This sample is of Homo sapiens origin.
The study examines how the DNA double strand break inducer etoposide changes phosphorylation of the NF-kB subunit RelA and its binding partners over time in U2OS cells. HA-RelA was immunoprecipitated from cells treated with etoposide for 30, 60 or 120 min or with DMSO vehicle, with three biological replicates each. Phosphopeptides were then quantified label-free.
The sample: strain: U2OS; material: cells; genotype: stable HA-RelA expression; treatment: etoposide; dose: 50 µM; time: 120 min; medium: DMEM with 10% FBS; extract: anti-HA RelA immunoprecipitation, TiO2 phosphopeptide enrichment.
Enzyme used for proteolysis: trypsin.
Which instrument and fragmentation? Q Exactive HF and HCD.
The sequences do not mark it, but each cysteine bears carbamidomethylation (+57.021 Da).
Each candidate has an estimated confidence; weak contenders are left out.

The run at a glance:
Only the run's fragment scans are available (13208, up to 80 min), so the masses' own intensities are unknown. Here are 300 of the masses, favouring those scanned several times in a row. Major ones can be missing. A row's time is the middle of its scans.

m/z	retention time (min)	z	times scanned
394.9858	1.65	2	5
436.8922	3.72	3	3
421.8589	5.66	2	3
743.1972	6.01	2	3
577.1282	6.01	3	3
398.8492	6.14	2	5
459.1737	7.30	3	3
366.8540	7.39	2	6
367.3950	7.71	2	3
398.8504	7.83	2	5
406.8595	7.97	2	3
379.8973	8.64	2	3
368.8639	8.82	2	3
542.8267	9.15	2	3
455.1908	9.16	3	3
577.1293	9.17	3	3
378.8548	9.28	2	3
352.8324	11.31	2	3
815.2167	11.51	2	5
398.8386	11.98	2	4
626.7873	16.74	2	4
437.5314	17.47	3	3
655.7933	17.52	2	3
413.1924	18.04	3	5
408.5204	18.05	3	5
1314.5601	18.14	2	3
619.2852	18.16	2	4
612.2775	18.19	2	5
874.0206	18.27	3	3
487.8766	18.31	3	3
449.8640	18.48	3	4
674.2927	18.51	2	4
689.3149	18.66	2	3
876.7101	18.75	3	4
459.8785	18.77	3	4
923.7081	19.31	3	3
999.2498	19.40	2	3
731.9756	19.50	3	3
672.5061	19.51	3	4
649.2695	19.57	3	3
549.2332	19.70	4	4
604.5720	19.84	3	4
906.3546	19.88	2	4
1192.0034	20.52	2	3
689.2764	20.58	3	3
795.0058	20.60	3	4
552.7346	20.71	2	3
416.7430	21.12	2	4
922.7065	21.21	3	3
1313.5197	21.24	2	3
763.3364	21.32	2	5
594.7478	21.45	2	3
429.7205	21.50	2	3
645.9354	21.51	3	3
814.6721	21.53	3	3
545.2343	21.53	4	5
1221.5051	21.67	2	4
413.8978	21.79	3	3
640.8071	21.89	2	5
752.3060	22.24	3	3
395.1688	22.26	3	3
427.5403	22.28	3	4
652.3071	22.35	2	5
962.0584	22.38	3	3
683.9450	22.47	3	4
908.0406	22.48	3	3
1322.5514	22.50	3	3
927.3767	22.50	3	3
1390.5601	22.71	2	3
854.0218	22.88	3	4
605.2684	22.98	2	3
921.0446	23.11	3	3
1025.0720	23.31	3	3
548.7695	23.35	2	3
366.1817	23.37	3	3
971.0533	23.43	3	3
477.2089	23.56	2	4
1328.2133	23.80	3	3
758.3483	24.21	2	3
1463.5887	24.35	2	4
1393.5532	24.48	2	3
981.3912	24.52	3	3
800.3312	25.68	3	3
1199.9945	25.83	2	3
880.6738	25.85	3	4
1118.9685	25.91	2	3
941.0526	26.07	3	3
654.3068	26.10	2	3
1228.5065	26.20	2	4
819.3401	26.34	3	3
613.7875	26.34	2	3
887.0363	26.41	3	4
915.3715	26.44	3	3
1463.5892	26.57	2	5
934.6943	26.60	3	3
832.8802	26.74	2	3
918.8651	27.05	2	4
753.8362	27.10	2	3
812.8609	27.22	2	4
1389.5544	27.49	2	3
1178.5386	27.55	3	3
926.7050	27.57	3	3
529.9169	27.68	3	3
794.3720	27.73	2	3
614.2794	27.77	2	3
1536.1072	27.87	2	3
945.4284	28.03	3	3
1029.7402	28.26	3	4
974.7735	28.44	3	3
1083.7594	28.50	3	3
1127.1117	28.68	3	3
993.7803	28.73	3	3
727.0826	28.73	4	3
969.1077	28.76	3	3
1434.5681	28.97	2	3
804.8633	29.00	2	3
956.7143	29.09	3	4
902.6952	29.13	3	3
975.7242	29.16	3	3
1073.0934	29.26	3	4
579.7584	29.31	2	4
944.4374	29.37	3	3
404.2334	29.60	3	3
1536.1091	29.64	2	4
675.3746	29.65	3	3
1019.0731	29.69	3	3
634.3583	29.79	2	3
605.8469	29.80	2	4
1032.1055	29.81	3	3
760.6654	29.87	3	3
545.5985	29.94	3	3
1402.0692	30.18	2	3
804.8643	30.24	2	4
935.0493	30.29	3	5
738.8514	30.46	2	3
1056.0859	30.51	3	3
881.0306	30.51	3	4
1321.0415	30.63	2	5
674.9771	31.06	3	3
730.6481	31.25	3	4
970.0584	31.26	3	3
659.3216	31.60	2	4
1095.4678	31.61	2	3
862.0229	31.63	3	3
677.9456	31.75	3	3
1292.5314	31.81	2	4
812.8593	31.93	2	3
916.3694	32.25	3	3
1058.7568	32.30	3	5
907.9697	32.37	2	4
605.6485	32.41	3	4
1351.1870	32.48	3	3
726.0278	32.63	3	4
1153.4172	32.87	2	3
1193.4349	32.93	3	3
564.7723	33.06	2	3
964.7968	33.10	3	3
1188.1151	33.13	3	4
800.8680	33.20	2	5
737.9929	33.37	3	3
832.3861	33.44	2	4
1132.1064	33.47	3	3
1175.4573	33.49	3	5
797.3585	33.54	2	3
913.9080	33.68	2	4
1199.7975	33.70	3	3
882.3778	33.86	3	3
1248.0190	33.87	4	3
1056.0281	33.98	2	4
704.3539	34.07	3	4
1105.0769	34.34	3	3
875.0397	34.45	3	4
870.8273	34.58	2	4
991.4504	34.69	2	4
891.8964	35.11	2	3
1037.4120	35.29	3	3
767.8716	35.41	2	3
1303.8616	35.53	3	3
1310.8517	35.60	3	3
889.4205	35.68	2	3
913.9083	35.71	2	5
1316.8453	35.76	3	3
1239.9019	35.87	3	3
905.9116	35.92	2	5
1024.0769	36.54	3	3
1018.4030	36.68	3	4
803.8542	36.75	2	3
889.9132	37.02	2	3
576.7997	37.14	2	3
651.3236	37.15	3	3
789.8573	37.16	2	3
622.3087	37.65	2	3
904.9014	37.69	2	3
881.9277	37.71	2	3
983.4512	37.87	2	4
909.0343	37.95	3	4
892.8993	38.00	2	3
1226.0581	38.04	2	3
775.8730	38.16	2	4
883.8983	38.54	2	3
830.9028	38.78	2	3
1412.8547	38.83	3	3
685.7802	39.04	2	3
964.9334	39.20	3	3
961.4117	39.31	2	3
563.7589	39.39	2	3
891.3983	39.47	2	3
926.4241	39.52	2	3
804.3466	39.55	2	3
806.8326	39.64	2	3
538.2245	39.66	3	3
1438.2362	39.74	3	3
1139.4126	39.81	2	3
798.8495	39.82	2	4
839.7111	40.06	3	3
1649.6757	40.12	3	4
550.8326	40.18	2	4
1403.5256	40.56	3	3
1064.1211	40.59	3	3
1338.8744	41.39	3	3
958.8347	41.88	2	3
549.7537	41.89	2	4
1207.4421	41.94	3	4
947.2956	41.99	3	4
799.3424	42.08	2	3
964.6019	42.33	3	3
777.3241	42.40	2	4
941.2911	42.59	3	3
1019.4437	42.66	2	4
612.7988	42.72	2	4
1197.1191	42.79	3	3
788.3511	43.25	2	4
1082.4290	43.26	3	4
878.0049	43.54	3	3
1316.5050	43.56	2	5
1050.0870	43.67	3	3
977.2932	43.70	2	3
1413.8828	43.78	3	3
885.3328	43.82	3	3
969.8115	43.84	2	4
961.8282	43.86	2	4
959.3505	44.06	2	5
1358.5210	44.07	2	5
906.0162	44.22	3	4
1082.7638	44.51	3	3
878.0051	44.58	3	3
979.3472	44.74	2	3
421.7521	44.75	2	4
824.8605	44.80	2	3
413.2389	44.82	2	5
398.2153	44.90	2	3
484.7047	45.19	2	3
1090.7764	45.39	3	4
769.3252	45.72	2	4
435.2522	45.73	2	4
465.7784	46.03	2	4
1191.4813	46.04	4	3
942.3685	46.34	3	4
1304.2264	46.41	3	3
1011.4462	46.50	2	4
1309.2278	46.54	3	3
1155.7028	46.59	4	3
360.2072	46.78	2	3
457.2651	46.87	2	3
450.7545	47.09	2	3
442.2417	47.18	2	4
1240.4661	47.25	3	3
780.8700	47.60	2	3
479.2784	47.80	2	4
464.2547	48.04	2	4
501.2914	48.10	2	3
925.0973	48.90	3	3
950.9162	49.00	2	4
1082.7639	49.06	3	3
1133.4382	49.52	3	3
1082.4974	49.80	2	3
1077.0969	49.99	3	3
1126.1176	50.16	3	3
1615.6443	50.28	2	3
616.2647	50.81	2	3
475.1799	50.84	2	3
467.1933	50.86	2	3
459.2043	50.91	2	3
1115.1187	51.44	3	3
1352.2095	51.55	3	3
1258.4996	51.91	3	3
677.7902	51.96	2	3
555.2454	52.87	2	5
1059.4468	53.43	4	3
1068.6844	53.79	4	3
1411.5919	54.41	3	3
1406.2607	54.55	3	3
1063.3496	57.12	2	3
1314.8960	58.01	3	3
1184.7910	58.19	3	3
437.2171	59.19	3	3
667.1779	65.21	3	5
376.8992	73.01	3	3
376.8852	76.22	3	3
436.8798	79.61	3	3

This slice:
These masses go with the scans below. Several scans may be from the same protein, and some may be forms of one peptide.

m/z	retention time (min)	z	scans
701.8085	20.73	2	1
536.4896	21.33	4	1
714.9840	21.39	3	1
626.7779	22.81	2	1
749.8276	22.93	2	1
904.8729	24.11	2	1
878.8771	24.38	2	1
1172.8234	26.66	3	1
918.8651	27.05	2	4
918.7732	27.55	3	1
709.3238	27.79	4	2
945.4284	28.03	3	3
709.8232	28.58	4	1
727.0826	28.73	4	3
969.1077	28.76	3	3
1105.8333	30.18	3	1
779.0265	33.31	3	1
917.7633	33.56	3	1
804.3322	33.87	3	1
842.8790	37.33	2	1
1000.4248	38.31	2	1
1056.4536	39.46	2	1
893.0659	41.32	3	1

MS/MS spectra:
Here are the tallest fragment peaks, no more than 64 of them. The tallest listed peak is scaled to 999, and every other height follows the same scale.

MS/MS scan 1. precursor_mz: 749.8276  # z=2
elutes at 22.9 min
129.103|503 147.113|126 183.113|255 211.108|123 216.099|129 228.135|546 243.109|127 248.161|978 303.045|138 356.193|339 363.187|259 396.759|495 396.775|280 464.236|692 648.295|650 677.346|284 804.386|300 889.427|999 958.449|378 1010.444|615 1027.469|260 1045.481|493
Putative peptide: LNQSS[+79.9663]PDNVTDTK
Estimated confidence: 0.98
Alternatives: -
Annotation:
mz,ion
129.103,y_1-H2O
147.113,y_1
211.108,b_2-NH3
216.099,internal-QS
228.135,b_2
243.109,internal-NQ
248.161,y_2
356.193,b_3
363.187,y_3
464.236,y_4
677.346,y_6
889.427,y_8
958.449,y_9-H3PO4
1045.481,y_10-H3PO4

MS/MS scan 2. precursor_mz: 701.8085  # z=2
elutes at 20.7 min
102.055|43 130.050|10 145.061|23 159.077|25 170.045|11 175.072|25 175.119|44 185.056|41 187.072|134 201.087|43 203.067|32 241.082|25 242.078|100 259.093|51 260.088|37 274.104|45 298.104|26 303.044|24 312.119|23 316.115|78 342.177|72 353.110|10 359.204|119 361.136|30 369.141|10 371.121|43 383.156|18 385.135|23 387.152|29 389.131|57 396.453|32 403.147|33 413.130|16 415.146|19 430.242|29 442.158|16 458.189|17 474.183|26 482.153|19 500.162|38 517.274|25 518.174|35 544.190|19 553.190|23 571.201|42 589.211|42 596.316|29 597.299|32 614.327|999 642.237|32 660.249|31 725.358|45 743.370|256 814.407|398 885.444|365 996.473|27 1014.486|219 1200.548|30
Putative peptide: DSGEEAAEPSAPSR
Estimated confidence: 0.99
Alternatives: -
Annotation:
mz,ion
102.055,imm. E
145.061,internal-SG
159.077,internal-SA
175.072,a_2
175.119,y_1
185.056,b_2-H2O
187.072,internal-GE
201.087,internal-EA
203.067,b_2
241.082,internal-EE-H2O
242.078,b_3-H2O
259.093,internal-EE
260.088,b_3
274.104,internal-SGE
298.104,internal-GEE-H2O
316.115,internal-GEE
342.177,y_3-NH3
359.204,y_3
361.136,a_4
371.121,b_4-H2O
387.152,internal-GEEA
389.131,b_4
403.147,internal-SGEE
430.242,y_4
500.162,b_5-H2O
517.274,y_5
518.174,b_5
571.201,b_6-H2O
589.211,b_6
596.316,y_6-H2O
597.299,y_6-NH3
614.327,y_6
642.237,b_7-H2O
660.249,b_7
725.358,y_7-H2O
743.370,y_7
814.407,y_8
885.444,y_9
996.473,y_10-H2O
1014.486,y_10
1200.548,y_12

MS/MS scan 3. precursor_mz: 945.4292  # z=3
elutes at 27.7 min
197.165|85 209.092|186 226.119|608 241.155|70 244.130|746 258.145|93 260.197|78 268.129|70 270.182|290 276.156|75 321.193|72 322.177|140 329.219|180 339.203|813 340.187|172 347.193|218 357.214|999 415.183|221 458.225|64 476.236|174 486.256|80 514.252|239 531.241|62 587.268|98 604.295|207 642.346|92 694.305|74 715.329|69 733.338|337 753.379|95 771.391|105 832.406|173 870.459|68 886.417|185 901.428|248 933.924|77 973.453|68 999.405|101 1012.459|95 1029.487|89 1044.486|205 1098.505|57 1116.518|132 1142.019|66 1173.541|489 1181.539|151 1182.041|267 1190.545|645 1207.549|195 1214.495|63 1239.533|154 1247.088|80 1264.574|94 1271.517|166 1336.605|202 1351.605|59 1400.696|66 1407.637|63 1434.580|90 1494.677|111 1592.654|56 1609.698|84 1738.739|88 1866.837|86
Putative peptide: DKLPSTEVKEDSAYGSQS[+79.9663]VEQEAEK
Estimated confidence: 0.99
Alternatives: -
Annotation:
mz,ion
226.119,b_2-H2O
244.130,b_2
258.145,y_2-H2O
276.156,y_2
329.219,a_3
339.203,b_3-H2O
340.187,b_3-NH3
347.193,y_3
357.214,b_3
415.183,internal-PSTE
458.225,y_4-H2O
476.236,y_4
486.256,internal-EVKE
514.252,internal-PSTEV
587.268,y_5-NH3
604.295,y_5
642.346,b_6
715.329,y_6-H2O
733.338,y_6
753.379,b_7-H2O
771.391,b_7
832.406,y_7
870.459,b_8
901.428,y_8-H3PO4
933.924,y_17-H3PO4++
999.405,y_8
1029.487,y_9-H3PO4
1098.505,y_20-H3PO4++
1116.518,y_10-H3PO4
1142.019,y_21-H3PO4++
1173.541,y_11-H3PO4
1190.545,y_22-H3PO4++
1214.495,y_10
1239.533,y_22++
1247.088,y_23-H3PO4++
1271.517,y_11
1336.605,y_12-H3PO4
1351.605,y_24-NH3++
1400.696,b_13
1407.637,y_13-H3PO4
1434.580,y_12
1494.677,y_14-H3PO4
1592.654,y_14
1609.698,y_15-H3PO4
1738.739,y_16-H3PO4
1866.837,y_17-H3PO4

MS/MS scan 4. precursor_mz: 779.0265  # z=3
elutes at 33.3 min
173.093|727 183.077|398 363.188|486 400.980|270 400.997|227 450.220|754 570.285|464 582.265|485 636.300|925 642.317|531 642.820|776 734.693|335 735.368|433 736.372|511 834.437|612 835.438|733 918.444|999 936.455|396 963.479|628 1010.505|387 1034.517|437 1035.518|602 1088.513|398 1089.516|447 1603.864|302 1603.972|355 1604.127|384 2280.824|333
Putative peptide: EAEGGRPPAATS[+79.9663]PAEVVWSSEK
Estimated confidence: 0.80
Alternatives: EAEGGRPPAAT[+79.9663]SPAEVVWSSEK (0.10)
Annotation for the leading candidate:
mz,ion
173.093,a_2
183.077,b_2-H2O
363.188,y_3
450.220,y_4
582.265,b_6-H2O
636.300,y_5
735.368,y_6
834.437,y_7
918.444,b_10-H2O
936.455,b_10
963.479,y_8
1034.517,y_9

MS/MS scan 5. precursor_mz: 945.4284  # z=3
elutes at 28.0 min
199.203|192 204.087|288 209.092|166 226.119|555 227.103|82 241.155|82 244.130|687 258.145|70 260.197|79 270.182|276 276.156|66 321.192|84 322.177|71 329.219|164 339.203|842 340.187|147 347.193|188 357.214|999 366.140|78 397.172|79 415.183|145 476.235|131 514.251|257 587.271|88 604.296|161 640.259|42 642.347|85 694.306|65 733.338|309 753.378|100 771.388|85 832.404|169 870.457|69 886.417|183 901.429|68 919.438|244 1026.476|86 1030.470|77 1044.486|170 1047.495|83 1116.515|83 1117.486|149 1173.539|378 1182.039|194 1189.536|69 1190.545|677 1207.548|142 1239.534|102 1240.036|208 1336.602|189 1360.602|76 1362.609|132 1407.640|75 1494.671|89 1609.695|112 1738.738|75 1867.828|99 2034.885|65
The same precursor as scan 3 and at about the same time. A modification may sit on another residue here, which would move the fragments between the two sites. Recurring here: scan 3's b_8, y_2, y_3, y_4, y_5, y_6, y_7 and y_22++.
Putative peptide: DKLPSTEVKEDSAYGS[+79.9663]QSVEQEAEK
Estimated confidence: 0.99
Alternatives: -
Annotation:
mz,ion
226.119,b_2-H2O
227.103,b_2-NH3
244.130,b_2
258.145,y_2-H2O
276.156,y_2
329.219,a_3
339.203,b_3-H2O
340.187,b_3-NH3
347.193,y_3
357.214,b_3
415.183,internal-PSTE
476.235,y_4
514.251,internal-PSTEV
587.271,y_5-NH3
604.296,y_5
642.347,b_6
733.338,y_6
753.378,b_7-H2O
771.388,b_7
832.404,y_7
870.457,b_8
901.429,y_8-H2O
919.438,y_8
1030.470,y_9-NH3
1047.495,y_9
1116.515,y_10-H3PO4
1173.539,y_11-H3PO4
1190.545,y_22-H3PO4++
1239.534,y_22++
1240.036,y_22++ 13C
1336.602,y_12-H3PO4
1407.640,y_13-H3PO4
1494.671,y_14-H3PO4
1609.695,y_15-H3PO4
1738.738,y_16-H3PO4

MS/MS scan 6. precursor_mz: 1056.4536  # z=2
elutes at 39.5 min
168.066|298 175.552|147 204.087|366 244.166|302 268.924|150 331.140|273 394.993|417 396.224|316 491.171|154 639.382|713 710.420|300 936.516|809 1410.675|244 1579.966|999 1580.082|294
Putative peptide: S[+79.9663]FNCLEDTEPEAPLGQPK
Estimated confidence: 0.90
Alternatives: -
Annotation:
mz,ion
244.166,y_2
331.140,b_3-H3PO4
396.224,internal-PLGQ
491.171,b_4-H3PO4
639.382,y_6
710.420,y_7
936.516,y_9
1410.675,y_13

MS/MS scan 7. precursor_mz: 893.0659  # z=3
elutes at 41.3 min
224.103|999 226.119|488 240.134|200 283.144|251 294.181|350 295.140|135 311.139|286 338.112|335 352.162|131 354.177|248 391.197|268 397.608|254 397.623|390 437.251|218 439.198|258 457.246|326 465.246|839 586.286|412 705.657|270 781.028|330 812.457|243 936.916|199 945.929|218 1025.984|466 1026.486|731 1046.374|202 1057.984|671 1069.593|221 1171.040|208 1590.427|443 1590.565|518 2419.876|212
Putative peptide: no peptide assigned

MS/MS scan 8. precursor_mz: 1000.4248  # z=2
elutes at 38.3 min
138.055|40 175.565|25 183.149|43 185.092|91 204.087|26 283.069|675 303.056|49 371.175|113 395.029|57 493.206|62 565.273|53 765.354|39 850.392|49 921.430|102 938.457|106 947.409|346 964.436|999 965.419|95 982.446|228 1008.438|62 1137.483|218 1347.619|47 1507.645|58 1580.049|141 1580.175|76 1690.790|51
Putative peptide: AGADIHAENEEPLCPLPS[+79.9663]
Estimated confidence: 0.90
Alternatives: -
Annotation:
mz,ion
185.092,y_2-H3PO4
283.069,y_2
371.175,internal-PLC
493.206,y_4
565.273,b_6
765.354,b_8
850.392,b_16-H2O++
1008.438,b_10
1137.483,b_11
1347.619,b_13
1507.645,b_14

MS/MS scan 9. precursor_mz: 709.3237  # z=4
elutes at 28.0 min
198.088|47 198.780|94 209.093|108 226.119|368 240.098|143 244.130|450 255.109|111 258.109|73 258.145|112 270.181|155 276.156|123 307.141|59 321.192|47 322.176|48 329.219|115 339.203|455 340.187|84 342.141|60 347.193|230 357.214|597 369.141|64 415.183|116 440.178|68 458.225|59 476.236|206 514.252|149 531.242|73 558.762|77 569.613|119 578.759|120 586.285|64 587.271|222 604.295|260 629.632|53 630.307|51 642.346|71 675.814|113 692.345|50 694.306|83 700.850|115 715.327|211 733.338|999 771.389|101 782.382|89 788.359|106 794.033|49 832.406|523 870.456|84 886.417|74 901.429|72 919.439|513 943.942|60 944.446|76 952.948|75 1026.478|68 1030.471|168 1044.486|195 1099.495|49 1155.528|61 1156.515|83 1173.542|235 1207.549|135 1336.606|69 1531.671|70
Same neutral mass as scan 3, in a different charge state and at about the same time. A modification may sit on another residue here, which would move the fragments between the two sites. Shared peaks include scan 3's b_7, b_8, y_2, y_3, y_4, y_5, y_6 and y_7.
Putative peptide: DKLPSTEVKEDSAYGS[+79.9663]QSVEQEAEK
Estimated confidence: 0.98
Alternatives: -
Annotation:
mz,ion
226.119,b_2-H2O
240.098,internal-EQ-H2O
244.130,b_2
258.109,internal-EQ
258.145,y_2-H2O
276.156,y_2
329.219,a_3
339.203,b_3-H2O
340.187,b_3-NH3
347.193,y_3
357.214,b_3
415.183,internal-PSTE
458.225,y_4-H2O
476.236,y_4
514.252,internal-PSTEV
558.762,y_10-H3PO4++
586.285,y_5-H2O
587.271,y_5-NH3
604.295,y_5
642.346,b_6
700.850,b_13++
715.327,y_6-H2O
733.338,y_6
771.389,b_7
782.382,b_14++
832.406,y_7
870.456,b_8
901.429,y_8-H2O
919.439,y_8
952.948,b_18-H3PO4++
1030.471,y_9-NH3
1173.542,y_11-H3PO4
1336.606,y_12-H3PO4

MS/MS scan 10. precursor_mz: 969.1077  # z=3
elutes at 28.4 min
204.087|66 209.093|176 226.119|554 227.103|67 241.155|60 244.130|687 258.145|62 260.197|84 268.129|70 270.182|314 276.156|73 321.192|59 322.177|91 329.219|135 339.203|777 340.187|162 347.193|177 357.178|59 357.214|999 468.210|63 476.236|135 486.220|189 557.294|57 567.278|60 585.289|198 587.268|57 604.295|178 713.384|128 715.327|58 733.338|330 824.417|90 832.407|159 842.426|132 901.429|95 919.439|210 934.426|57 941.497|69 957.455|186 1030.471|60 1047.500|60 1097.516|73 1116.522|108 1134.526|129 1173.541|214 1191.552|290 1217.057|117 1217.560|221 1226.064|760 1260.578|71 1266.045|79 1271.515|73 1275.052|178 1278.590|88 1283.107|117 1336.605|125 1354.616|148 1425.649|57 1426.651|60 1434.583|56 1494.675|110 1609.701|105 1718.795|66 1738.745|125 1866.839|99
Putative peptide: DKLPSTAEVKEDS[+79.9663]AYGSQSVEQEAEK
Estimated confidence: 0.98
Alternatives: -
Annotation:
mz,ion
226.119,b_2-H2O
227.103,b_2-NH3
244.130,b_2
258.145,y_2-H2O
276.156,y_2
329.219,a_3
339.203,b_3-H2O
340.187,b_3-NH3
347.193,y_3
357.178,internal-VEQ
357.214,b_3
476.236,y_4
486.220,internal-VEQE
585.289,internal-PSTAEV
587.268,y_5-NH3
604.295,y_5
713.384,b_7
715.327,y_6-H2O
733.338,y_6
824.417,b_8-H2O
832.407,y_7
842.426,b_8
901.429,y_8-H2O
919.439,y_8
941.497,b_9
1030.471,y_9-NH3
1047.500,y_9
1116.522,y_10-H2O
1134.526,y_10
1173.541,y_11-H2O
1191.552,y_11
1226.064,y_23-H3PO4++
1266.045,y_23-H2O++
1275.052,y_23++
1336.605,y_12-H2O
1354.616,y_12
1425.649,y_13
1426.651,y_13 13C
1494.675,y_14-H3PO4
1609.701,y_15-H3PO4
1738.745,y_16-H3PO4
1866.839,y_17-H3PO4

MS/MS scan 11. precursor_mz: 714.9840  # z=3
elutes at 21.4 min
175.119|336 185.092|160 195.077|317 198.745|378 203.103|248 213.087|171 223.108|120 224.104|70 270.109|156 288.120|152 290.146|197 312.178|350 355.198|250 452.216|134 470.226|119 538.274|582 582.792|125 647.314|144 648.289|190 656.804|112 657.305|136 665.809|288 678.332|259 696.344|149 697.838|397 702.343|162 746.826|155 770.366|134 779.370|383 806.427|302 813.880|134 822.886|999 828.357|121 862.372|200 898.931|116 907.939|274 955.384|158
Putative peptide: ETGLSYTEDDKKAS[+79.9663]PEHR
Estimated confidence: 0.99
Alternatives: -
Annotation:
mz,ion
175.119,y_1
203.103,a_2
213.087,b_2-H2O
270.109,b_3-H2O
288.120,b_3
312.178,y_2
470.226,b_5-H2O
538.274,y_4
582.792,y_10-H3PO4++
647.314,y_11-H3PO4++
678.332,y_6-H3PO4
697.838,y_12-H3PO4++
746.826,y_12++
779.370,y_13-H3PO4++
806.427,y_7-H3PO4
822.886,y_14-H3PO4++
828.357,y_13++
907.939,y_16-H3PO4++

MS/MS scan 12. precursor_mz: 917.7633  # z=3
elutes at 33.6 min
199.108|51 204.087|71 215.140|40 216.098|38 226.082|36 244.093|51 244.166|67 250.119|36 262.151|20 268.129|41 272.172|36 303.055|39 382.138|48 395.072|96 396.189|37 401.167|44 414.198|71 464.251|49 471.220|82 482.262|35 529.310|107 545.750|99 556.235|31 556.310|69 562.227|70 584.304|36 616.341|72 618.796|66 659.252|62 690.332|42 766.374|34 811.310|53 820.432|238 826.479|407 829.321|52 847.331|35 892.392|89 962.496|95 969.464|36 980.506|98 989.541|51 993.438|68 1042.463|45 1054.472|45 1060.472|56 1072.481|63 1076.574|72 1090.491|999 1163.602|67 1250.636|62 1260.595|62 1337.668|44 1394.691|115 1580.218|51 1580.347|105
Putative peptide: TLS[+79.9663]PTPASATAPTSQGIPTSDEESTPK
Estimated confidence: 0.85
Alternatives: -
Annotation:
mz,ion
215.140,b_2
244.166,y_2
382.138,b_3
401.167,internal-PTSD
414.198,internal-PTSQ
471.220,internal-PTSQG
482.262,b_5-H3PO4
545.750,y_10++
562.227,b_5-H2O
584.304,internal-PTSQGI
659.252,internal-PTSDEE
690.332,y_6
892.392,y_8
980.506,b_11-H3PO4
993.438,y_9
1060.472,b_11-H2O
1072.481,y_10-H2O
1090.491,y_10
1260.595,y_12

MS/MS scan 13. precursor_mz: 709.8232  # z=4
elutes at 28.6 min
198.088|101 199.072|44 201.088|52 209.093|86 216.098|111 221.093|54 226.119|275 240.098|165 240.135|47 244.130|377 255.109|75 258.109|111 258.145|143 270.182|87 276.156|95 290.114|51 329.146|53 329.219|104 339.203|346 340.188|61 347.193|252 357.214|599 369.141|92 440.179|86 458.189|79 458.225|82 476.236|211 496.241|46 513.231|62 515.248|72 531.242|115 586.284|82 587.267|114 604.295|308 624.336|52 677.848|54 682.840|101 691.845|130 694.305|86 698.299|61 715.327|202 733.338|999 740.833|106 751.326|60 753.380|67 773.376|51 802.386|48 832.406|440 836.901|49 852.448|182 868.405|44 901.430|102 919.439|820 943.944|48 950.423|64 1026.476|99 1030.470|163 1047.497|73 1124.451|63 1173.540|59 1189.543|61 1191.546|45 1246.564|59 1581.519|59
Putative peptide: DKLPS[+79.9663]TEVKEDSAYGSQSVEQEAEK with an M+2 precursor
Estimated confidence: 0.50
Alternatives: DKLPST[+79.9663]EVKEDSAYGSQSVEQEAEK with an M+2 precursor (0.50)
Annotation for the leading candidate:
mz,ion
198.088,internal-SQ-H2O
201.088,internal-EA
216.098,internal-SQ
221.093,internal-YG
226.119,b_2-H2O
240.098,internal-EQ-H2O
244.130,b_2
258.109,internal-EQ
258.145,y_2-H2O
276.156,y_2
329.146,internal-QEA
329.219,a_3
339.203,b_3-H2O
340.188,b_3-NH3
347.193,y_3
357.214,b_3
458.189,internal-EQEA
458.225,y_4-H2O
476.236,y_4
515.248,y_9-H2O++
586.284,y_5-H2O
587.267,y_5-NH3
604.295,y_5
624.336,b_6-H3PO4
691.845,b_13-H3PO4++
715.327,y_6-H2O
733.338,y_6
740.833,b_13++
753.380,b_7-H3PO4
773.376,b_14-H3PO4++
832.406,y_7
852.448,b_8-H3PO4
901.430,y_8-H2O
919.439,y_8
950.423,b_8
1030.470,y_9-NH3
1047.497,y_9
1173.540,y_11-H2O
1189.543,b_10-H2O
1191.546,y_11

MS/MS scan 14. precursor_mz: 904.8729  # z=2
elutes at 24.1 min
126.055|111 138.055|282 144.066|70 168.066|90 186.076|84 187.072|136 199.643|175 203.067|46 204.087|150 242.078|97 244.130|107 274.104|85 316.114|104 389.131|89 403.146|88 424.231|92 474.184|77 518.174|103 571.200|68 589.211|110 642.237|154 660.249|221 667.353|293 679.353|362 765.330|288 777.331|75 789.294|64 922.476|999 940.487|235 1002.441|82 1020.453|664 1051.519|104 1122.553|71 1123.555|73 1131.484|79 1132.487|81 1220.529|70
Compared with scan 2, the neutral mass is about 406.13 Da heavier. Recurring here: that scan's b_2, b_4, b_5, b_6 and b_7. Shifted by that mass: scan 2's y_3 to 765.330 (y_6 here), y_6 to 1020.453 (y_9 here), y_8 to 1220.529 (y_11 here).
Putative peptide: DSGEEAAEPSAPSRT[+79.9663]PQ
Estimated confidence: 0.80
Alternatives: DSGEEAAEPSAPS[+79.9663]RTPQ (0.20)
Annotation for the leading candidate:
mz,ion
187.072,internal-GE
203.067,b_2
242.078,b_3-H2O
244.130,y_2
274.104,internal-SGE
316.114,internal-GEE
389.131,b_4
403.146,internal-SGEE
518.174,b_5
571.200,b_6-H2O
589.211,b_6
642.237,b_7-H2O
660.249,b_7
667.353,y_6-H3PO4
765.330,y_6
789.294,b_8
922.476,y_9-H3PO4
1002.441,y_9-H2O
1020.453,y_9
1051.519,y_10-H3PO4
1122.553,y_11-H3PO4
1123.555,y_11-H3PO4 13C
1131.484,y_10-H2O
1132.487,y_10-H2O 13C
1220.529,y_11

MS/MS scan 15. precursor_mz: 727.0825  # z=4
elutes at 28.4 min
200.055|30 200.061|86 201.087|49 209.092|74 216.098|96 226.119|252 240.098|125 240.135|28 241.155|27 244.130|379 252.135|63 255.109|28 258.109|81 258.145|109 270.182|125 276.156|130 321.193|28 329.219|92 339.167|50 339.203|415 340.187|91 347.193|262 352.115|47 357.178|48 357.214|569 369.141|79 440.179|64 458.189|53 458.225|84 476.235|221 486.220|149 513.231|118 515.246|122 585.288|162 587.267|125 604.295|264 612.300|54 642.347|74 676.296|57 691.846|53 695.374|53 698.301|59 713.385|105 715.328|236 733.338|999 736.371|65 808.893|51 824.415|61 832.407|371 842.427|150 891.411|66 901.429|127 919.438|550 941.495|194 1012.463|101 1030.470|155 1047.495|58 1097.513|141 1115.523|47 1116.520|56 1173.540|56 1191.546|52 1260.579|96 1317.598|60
The same neutral mass as scan 10, in a different charge state and at about the same time. Recurring here: that scan's y_3, y_4, y_5, y_6, y_7, y_8, y_9 and y_11.
Putative peptide: DKLPSTAEVKEDS[+79.9663]AYGSQSVEQEAEK
Estimated confidence: 0.98
Alternatives: -
Annotation:
mz,ion
201.087,internal-AE
216.098,internal-SQ
226.119,b_2-H2O
240.098,internal-EQ-H2O
244.130,b_2
258.109,internal-EQ
258.145,y_2-H2O
276.156,y_2
329.219,a_3
339.167,internal-VEQ-H2O
339.203,b_3-H2O
340.187,b_3-NH3
347.193,y_3
357.178,internal-VEQ
357.214,b_3
458.189,internal-EQEA
458.225,y_4-H2O
476.235,y_4
486.220,internal-VEQE
515.246,y_9-H2O++
585.288,internal-PSTAEV
587.267,y_5-NH3
604.295,y_5
642.347,b_6
691.846,b_13-H3PO4++
695.374,b_7-H2O
713.385,b_7
715.328,y_6-H2O
733.338,y_6
808.893,b_15-H3PO4++
824.415,b_8-H2O
832.407,y_7
842.427,b_8
901.429,y_8-H2O
919.438,y_8
941.495,b_9
1030.470,y_9-NH3
1047.495,y_9
1116.520,y_10-H2O
1173.540,y_11-H2O
1191.546,y_11

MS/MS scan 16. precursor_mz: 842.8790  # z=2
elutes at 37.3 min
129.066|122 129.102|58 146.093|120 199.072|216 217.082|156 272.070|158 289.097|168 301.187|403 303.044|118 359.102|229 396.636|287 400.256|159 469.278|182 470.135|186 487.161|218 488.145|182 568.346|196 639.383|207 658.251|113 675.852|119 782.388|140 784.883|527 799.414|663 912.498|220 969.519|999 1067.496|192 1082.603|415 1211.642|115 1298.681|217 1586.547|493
Putative peptide: QCSELGICAVS[+79.9663]VGPK
Estimated confidence: 0.99
Alternatives: -
Annotation:
mz,ion
129.102,y_1-H2O
199.072,internal-SE-H2O
217.082,internal-SE
272.070,b_2-NH3
289.097,b_2
301.187,y_3
359.102,b_3-NH3
400.256,y_4
469.278,y_5-H3PO4
487.161,b_4-H2O
488.145,b_4-NH3
568.346,y_6-H3PO4
639.383,y_7-H3PO4
658.251,b_6-NH3
799.414,y_8-H3PO4
912.498,y_9-H3PO4
969.519,y_10-H3PO4
1067.496,y_10
1082.603,y_11-H3PO4
1211.642,y_12-H3PO4
1298.681,y_13-H3PO4

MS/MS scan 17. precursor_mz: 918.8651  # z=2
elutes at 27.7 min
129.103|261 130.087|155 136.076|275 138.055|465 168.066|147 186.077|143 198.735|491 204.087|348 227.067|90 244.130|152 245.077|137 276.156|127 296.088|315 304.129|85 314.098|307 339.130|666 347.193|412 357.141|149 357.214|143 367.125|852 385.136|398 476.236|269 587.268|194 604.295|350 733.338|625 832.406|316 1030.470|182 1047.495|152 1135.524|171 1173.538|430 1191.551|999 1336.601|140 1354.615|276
Against scan 5, the neutral mass is about 997.55 Da lighter. The peaks in common include that scan's y_2, y_3, y_4, y_5, y_6, y_7 and y_9.
Putative peptide: EDS[+79.9663]AYGSQSVEQEAEK
Estimated confidence: 0.98
Alternatives: -
Annotation:
mz,ion
129.103,y_1-H2O
130.087,y_1-NH3
136.076,imm. Y
227.067,b_2-H2O
245.077,b_2
276.156,y_2
314.098,b_3-H3PO4
347.193,y_3
385.136,b_4-H3PO4
476.236,y_4
587.268,y_5-NH3
604.295,y_5
733.338,y_6
832.406,y_7
1030.470,y_9-NH3
1047.495,y_9
1173.538,y_11-H2O
1191.551,y_11
1336.601,y_12-H2O
1354.615,y_12

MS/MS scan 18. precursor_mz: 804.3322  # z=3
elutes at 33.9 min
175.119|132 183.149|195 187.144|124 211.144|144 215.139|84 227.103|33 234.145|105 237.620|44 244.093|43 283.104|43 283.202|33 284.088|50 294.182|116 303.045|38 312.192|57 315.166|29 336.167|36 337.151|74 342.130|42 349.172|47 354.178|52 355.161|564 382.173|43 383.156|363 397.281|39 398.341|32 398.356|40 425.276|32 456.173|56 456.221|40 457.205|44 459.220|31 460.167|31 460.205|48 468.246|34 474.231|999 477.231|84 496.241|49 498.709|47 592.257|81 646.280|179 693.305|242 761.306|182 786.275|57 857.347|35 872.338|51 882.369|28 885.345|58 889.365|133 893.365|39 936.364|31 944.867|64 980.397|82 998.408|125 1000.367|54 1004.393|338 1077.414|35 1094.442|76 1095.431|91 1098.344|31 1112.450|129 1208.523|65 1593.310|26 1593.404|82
Putative peptide: LTPLPEDNS[+79.9663]M[+15.9949]NVDQDGDPSDR
Estimated confidence: 0.90
Alternatives: -
Annotation:
mz,ion
175.119,y_1
183.149,internal-PL-CO
187.144,a_2
211.144,internal-PL
215.139,b_2
227.103,internal-PE
237.620,y_4++
244.093,internal-DQ
294.182,b_3-H2O
312.192,b_3
342.130,internal-PED
397.281,a_4
425.276,b_4
456.173,internal-PEDN
456.221,y_4-H2O
457.205,y_4-NH3
474.231,y_4
646.280,y_6
761.306,y_7
872.338,y_8-NH3
889.365,y_8
944.867,y_17-H3PO4++
1004.393,y_9

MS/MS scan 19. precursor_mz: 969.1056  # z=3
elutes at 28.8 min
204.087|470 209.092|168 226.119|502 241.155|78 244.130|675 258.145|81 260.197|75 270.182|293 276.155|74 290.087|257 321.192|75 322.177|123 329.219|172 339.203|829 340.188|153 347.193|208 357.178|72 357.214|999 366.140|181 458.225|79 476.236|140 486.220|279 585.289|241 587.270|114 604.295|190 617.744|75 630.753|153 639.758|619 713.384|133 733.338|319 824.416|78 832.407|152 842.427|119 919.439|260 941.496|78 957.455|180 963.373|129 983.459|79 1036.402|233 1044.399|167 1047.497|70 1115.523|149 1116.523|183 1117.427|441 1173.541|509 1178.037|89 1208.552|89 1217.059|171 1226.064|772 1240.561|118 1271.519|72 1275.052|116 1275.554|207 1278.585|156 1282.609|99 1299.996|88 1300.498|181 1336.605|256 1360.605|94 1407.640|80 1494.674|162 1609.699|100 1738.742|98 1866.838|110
Same neutral mass as scan 15, in a different charge state and at about the same time. A modification may sit on another residue here, which would move the fragments between the two sites. Recurring here: scan 15's y_2, y_3, y_4, y_5, y_6, y_7, y_8 and y_9.
Putative peptide: DKLPSTAEVKEDSAYGS[+79.9663]QSVEQEAEK
Estimated confidence: 0.98
Alternatives: -
Annotation:
mz,ion
226.119,b_2-H2O
244.130,b_2
258.145,y_2-H2O
276.155,y_2
329.219,a_3
339.203,b_3-H2O
340.188,b_3-NH3
347.193,y_3
357.178,internal-VEQ
357.214,b_3
458.225,y_4-H2O
476.236,y_4
486.220,internal-VEQE
585.289,internal-PSTAEV
587.270,y_5-NH3
604.295,y_5
713.384,b_7
733.338,y_6
824.416,b_8-H2O
832.407,y_7
842.427,b_8
919.439,y_8
941.496,b_9
983.459,y_18-H3PO4++
1047.497,y_9
1116.523,y_10-H3PO4
1173.541,y_11-H3PO4
1226.064,y_23-H3PO4++
1271.519,y_11
1275.052,y_23++
1275.554,y_23++ 13C
1282.609,y_24-H3PO4++
1336.605,y_12-H3PO4
1407.640,y_13-H3PO4
1494.674,y_14-H3PO4
1609.699,y_15-H3PO4
1738.742,y_16-H3PO4
1866.838,y_17-H3PO4

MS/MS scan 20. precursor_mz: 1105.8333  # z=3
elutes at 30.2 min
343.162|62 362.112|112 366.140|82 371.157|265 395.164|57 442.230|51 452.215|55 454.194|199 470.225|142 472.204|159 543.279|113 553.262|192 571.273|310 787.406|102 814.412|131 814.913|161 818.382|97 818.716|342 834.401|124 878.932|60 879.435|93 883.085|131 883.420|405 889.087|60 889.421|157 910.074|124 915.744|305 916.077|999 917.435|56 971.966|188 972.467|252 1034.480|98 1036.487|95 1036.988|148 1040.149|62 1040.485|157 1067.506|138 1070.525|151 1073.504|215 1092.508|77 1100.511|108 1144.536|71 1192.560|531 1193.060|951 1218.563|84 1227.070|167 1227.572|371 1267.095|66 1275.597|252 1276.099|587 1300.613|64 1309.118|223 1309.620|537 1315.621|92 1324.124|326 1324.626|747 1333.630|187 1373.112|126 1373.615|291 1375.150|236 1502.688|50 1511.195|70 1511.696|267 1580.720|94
Putative peptide: VPSGETPPS[+79.9663]PSQEGEEGSGLSRPGEAGLGGQER
Estimated confidence: 0.90
Alternatives: -
Annotation:
mz,ion
362.112,internal-PPS[+79.9663]
371.157,internal-PSGE
442.230,a_5
452.215,b_5-H2O
470.225,b_5
472.204,internal-PSGET
543.279,a_6
553.262,b_6-H2O
571.273,b_6
787.406,y_8
814.412,y_17++
814.913,y_17++ 13C
834.401,b_9-H3PO4
878.932,y_18++
879.435,y_18++ 13C
971.966,y_20++
972.467,y_20++ 13C
1036.487,y_21++
1036.988,y_21++ 13C
1070.525,y_11
1100.511,y_22++
1192.560,y_24++
1193.060,y_24++ 13C
1227.070,y_25-H3PO4++
1227.572,y_25-H3PO4++ 13C
1275.597,b_13-H3PO4
1324.124,y_27-H3PO4++
1324.626,y_27-H3PO4++ 13C
1373.112,y_27++
1373.615,y_27++ 13C
1511.195,y_31-H3PO4++

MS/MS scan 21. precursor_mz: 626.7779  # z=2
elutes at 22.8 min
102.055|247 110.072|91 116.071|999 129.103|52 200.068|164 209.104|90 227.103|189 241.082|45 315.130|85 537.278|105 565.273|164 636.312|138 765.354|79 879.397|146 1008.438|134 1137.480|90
Against scan 8, this peptide measures about 747.29 Da lighter. Recurring here: that scan's b_6, b_8, b_10 and b_11.
Putative peptide: AGADIHAENEEP
Estimated confidence: 0.99
Alternatives: -
Annotation:
mz,ion
102.055,imm. E
110.072,imm. H
116.071,y_1
209.104,internal-HA
227.103,y_2-H2O
315.130,b_4
537.278,a_6
565.273,b_6
636.312,b_7
765.354,b_8
879.397,b_9
1008.438,b_10
1137.480,b_11

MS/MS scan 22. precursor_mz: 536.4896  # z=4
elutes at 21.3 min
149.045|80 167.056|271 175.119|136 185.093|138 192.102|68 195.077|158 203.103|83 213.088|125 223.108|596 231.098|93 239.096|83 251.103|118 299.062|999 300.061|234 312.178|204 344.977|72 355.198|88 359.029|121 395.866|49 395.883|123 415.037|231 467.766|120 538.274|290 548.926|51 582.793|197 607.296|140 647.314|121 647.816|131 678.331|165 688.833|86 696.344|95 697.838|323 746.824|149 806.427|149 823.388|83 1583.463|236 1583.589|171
The same neutral mass as scan 11, in a different charge state and at about the same time. Shared peaks include scan 11's y_1, y_2, y_4 and y_12++.
Putative peptide: ETGLSYTEDDKKAS[+79.9663]PEHR
Estimated confidence: 0.99
Alternatives: -
Annotation:
mz,ion
175.119,y_1
203.103,a_2
213.088,b_2-H2O
231.098,b_2
312.178,y_2
467.766,y_8-H3PO4++
538.274,y_4
582.793,y_10-H3PO4++
607.296,y_5-H3PO4
647.314,y_11-H3PO4++
647.816,y_11-H3PO4++ 13C
678.331,y_6-H3PO4
697.838,y_12-H3PO4++
746.824,y_12++
806.427,y_7-H3PO4

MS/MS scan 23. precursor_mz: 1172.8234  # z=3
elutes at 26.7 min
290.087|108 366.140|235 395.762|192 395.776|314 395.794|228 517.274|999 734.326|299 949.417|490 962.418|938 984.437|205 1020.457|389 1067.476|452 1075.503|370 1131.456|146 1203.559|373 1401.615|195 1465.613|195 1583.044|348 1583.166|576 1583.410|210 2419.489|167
Putative peptide: LQGTSSHSADT[+79.9663]PEASLDSGEGPSGM[+15.9949]ASQGCPSASR with an M+1 precursor
Estimated confidence: 0.35
Alternatives: LQGTSSHSADTPEAS[+79.9663]LDSGEGPSGM[+15.9949]ASQGCPSASR with an M+1 precursor (0.10); LQGTSSHSADTPEASLDS[+79.9663]GEGPSGM[+15.9949]ASQGCPSASR with an M+1 precursor (0.10)
Annotation for the leading candidate:
mz,ion
517.274,y_5
734.326,y_7
949.417,y_9
984.437,b_10
1020.457,y_10
1067.476,b_11-H3PO4
1401.615,y_15-CH4SO
1465.613,y_15

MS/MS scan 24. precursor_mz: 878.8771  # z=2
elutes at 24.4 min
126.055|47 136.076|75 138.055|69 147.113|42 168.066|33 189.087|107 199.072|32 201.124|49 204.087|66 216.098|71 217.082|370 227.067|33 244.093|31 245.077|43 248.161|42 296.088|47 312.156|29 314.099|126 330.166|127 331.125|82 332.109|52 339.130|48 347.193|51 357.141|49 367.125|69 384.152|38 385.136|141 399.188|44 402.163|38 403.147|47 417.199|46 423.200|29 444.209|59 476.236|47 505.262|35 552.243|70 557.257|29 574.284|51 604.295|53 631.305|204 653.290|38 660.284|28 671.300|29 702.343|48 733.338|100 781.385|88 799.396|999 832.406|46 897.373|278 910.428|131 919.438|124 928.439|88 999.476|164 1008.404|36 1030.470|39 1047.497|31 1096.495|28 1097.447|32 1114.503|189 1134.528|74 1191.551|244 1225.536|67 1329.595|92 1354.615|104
Against scan 17, this peptide measures about 79.98 Da lighter. The peaks in common include that scan's y_3, y_4, y_5, y_6, y_7, y_9, y_11 and y_12.
Putative peptide: EDSAYGSQSVEQEAEK
Estimated confidence: 0.99
Alternatives: -
Annotation:
mz,ion
136.076,imm. Y
147.113,y_1
217.082,a_2
227.067,b_2-H2O
245.077,b_2
314.099,b_3-H2O
330.166,y_3-NH3
332.109,b_3
347.193,y_3
385.136,b_4-H2O
403.147,b_4
444.209,internal-QSVE
476.236,y_4
604.295,y_5
733.338,y_6
832.406,y_7
919.438,y_8
1030.470,y_9-NH3
1047.497,y_9
1134.528,y_10
1191.551,y_11
1354.615,y_12

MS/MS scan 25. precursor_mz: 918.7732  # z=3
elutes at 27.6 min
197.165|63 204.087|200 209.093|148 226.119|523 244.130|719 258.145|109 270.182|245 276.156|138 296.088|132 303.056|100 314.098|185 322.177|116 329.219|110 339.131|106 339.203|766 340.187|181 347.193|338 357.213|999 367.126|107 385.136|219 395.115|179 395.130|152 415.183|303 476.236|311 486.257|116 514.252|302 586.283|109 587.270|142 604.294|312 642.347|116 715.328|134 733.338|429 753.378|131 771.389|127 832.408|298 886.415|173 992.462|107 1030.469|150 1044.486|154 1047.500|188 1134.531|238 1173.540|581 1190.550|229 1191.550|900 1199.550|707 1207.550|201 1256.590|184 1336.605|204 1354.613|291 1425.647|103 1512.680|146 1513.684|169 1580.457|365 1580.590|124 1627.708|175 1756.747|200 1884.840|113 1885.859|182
Against scan 5, the neutral mass is about 79.97 Da lighter. Recurring here: that scan's b_7, y_2, y_3, y_4, y_5, y_6, y_7 and y_9. Shifted by that mass, divided by the ion's charge: scan 5's y_22++ to 1199.550.
Putative peptide: DKLPSTEVKEDSAYGSQSVEQEAEK
Estimated confidence: 0.99
Alternatives: -
Annotation:
mz,ion
226.119,b_2-H2O
244.130,b_2
258.145,y_2-H2O
276.156,y_2
329.219,a_3
339.203,b_3-H2O
340.187,b_3-NH3
347.193,y_3
357.213,b_3
415.183,internal-PSTE
476.236,y_4
486.257,internal-EVKE
514.252,internal-PSTEV
586.283,y_5-H2O
587.270,y_5-NH3
604.294,y_5
642.347,b_6
715.328,y_6-H2O
733.338,y_6
753.378,b_7-H2O
771.389,b_7
832.408,y_7
992.462,y_18++
1030.469,y_9-NH3
1047.500,y_9
1134.531,y_10
1173.540,y_11-H2O
1190.550,y_22-H2O++
1191.550,y_11
1199.550,y_22++
1336.605,y_12-H2O
1354.613,y_12
1425.647,y_13
1512.680,y_14
1513.684,y_14 13C
1627.708,y_15
1756.747,y_16
1884.840,y_17

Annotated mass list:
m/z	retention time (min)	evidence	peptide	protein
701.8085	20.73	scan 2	DSGEEAAEPSAPSR	NFKB2
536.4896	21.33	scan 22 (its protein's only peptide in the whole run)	ETGLSYTEDDKKAS[+79.9663]PEHR	ORC1 (rests on one peptide)
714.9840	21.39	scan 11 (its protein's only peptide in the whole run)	ETGLSYTEDDKKAS[+79.9663]PEHR	ORC1 (rests on one peptide)
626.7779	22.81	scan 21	AGADIHAENEEP	NFKB2
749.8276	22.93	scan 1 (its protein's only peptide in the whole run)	LNQSS[+79.9663]PDNVTDTK	CAMSAP2 (rests on one peptide)
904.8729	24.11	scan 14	DSGEEAAEPSAPSRT[+79.9663]PQ (site uncertain)	NFKB2
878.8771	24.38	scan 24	EDSAYGSQSVEQEAEK	NFKB2
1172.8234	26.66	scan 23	LQGTSSHSADT[+79.9663]PEASLDSGEGPSGM[+15.9949]ASQGCPSASR with an M+1 precursor (only a guess)	DAXX, if the peptide is right
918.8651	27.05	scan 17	EDS[+79.9663]AYGSQSVEQEAEK	NFKB2
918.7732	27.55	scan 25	DKLPSTEVKEDSAYGSQSVEQEAEK	a variant or close relative of NFKB2
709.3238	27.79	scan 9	DKLPSTEVKEDSAYGS[+79.9663]QSVEQEAEK	a variant or close relative of NFKB2
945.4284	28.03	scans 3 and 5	DKLPSTEVKEDSAYGSQS[+79.9663]VEQEAEK	a variant or close relative of NFKB2
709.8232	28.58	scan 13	DKLPS[+79.9663]TEVKEDSAYGSQSVEQEAEK with an M+2 precursor (site uncertain)	a variant or close relative of NFKB2
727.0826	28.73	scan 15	DKLPSTAEVKEDS[+79.9663]AYGSQSVEQEAEK	NFKB2
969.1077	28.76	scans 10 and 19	DKLPSTAEVKEDSAYGS[+79.9663]QSVEQEAEK	NFKB2
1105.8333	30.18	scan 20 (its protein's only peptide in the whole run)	VPSGETPPS[+79.9663]PSQEGEEGSGLSRPGEAGLGGQER	ZNF219 (rests on one peptide)
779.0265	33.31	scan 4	EAEGGRPPAATS[+79.9663]PAEVVWSSEK (site uncertain)	JRK (or a close relative)
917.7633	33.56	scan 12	TLS[+79.9663]PTPASATAPTSQGIPTSDEESTPK	INCENP
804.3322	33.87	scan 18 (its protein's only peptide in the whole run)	LTPLPEDNS[+79.9663]M[+15.9949]NVDQDGDPSDR	PRKDC (rests on one peptide)
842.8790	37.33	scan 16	QCSELGICAVS[+79.9663]VGPK	NFKB2
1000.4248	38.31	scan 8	AGADIHAENEEPLCPLPS[+79.9663]	NFKB2
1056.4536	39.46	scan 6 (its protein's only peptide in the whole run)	S[+79.9663]FNCLEDTEPEAPLGQPK	ARAP2 (rests on one peptide)
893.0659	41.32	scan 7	not assigned	-

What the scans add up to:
- Scans 2, 3, 5, 8, 9, 10, 13, 14, 15, 16, 17, 19, 21, 24 and 25: 8 peptides of Nuclear factor NF-kappa-B p100 subunit (NFKB2, Q00653) or of its close relatives.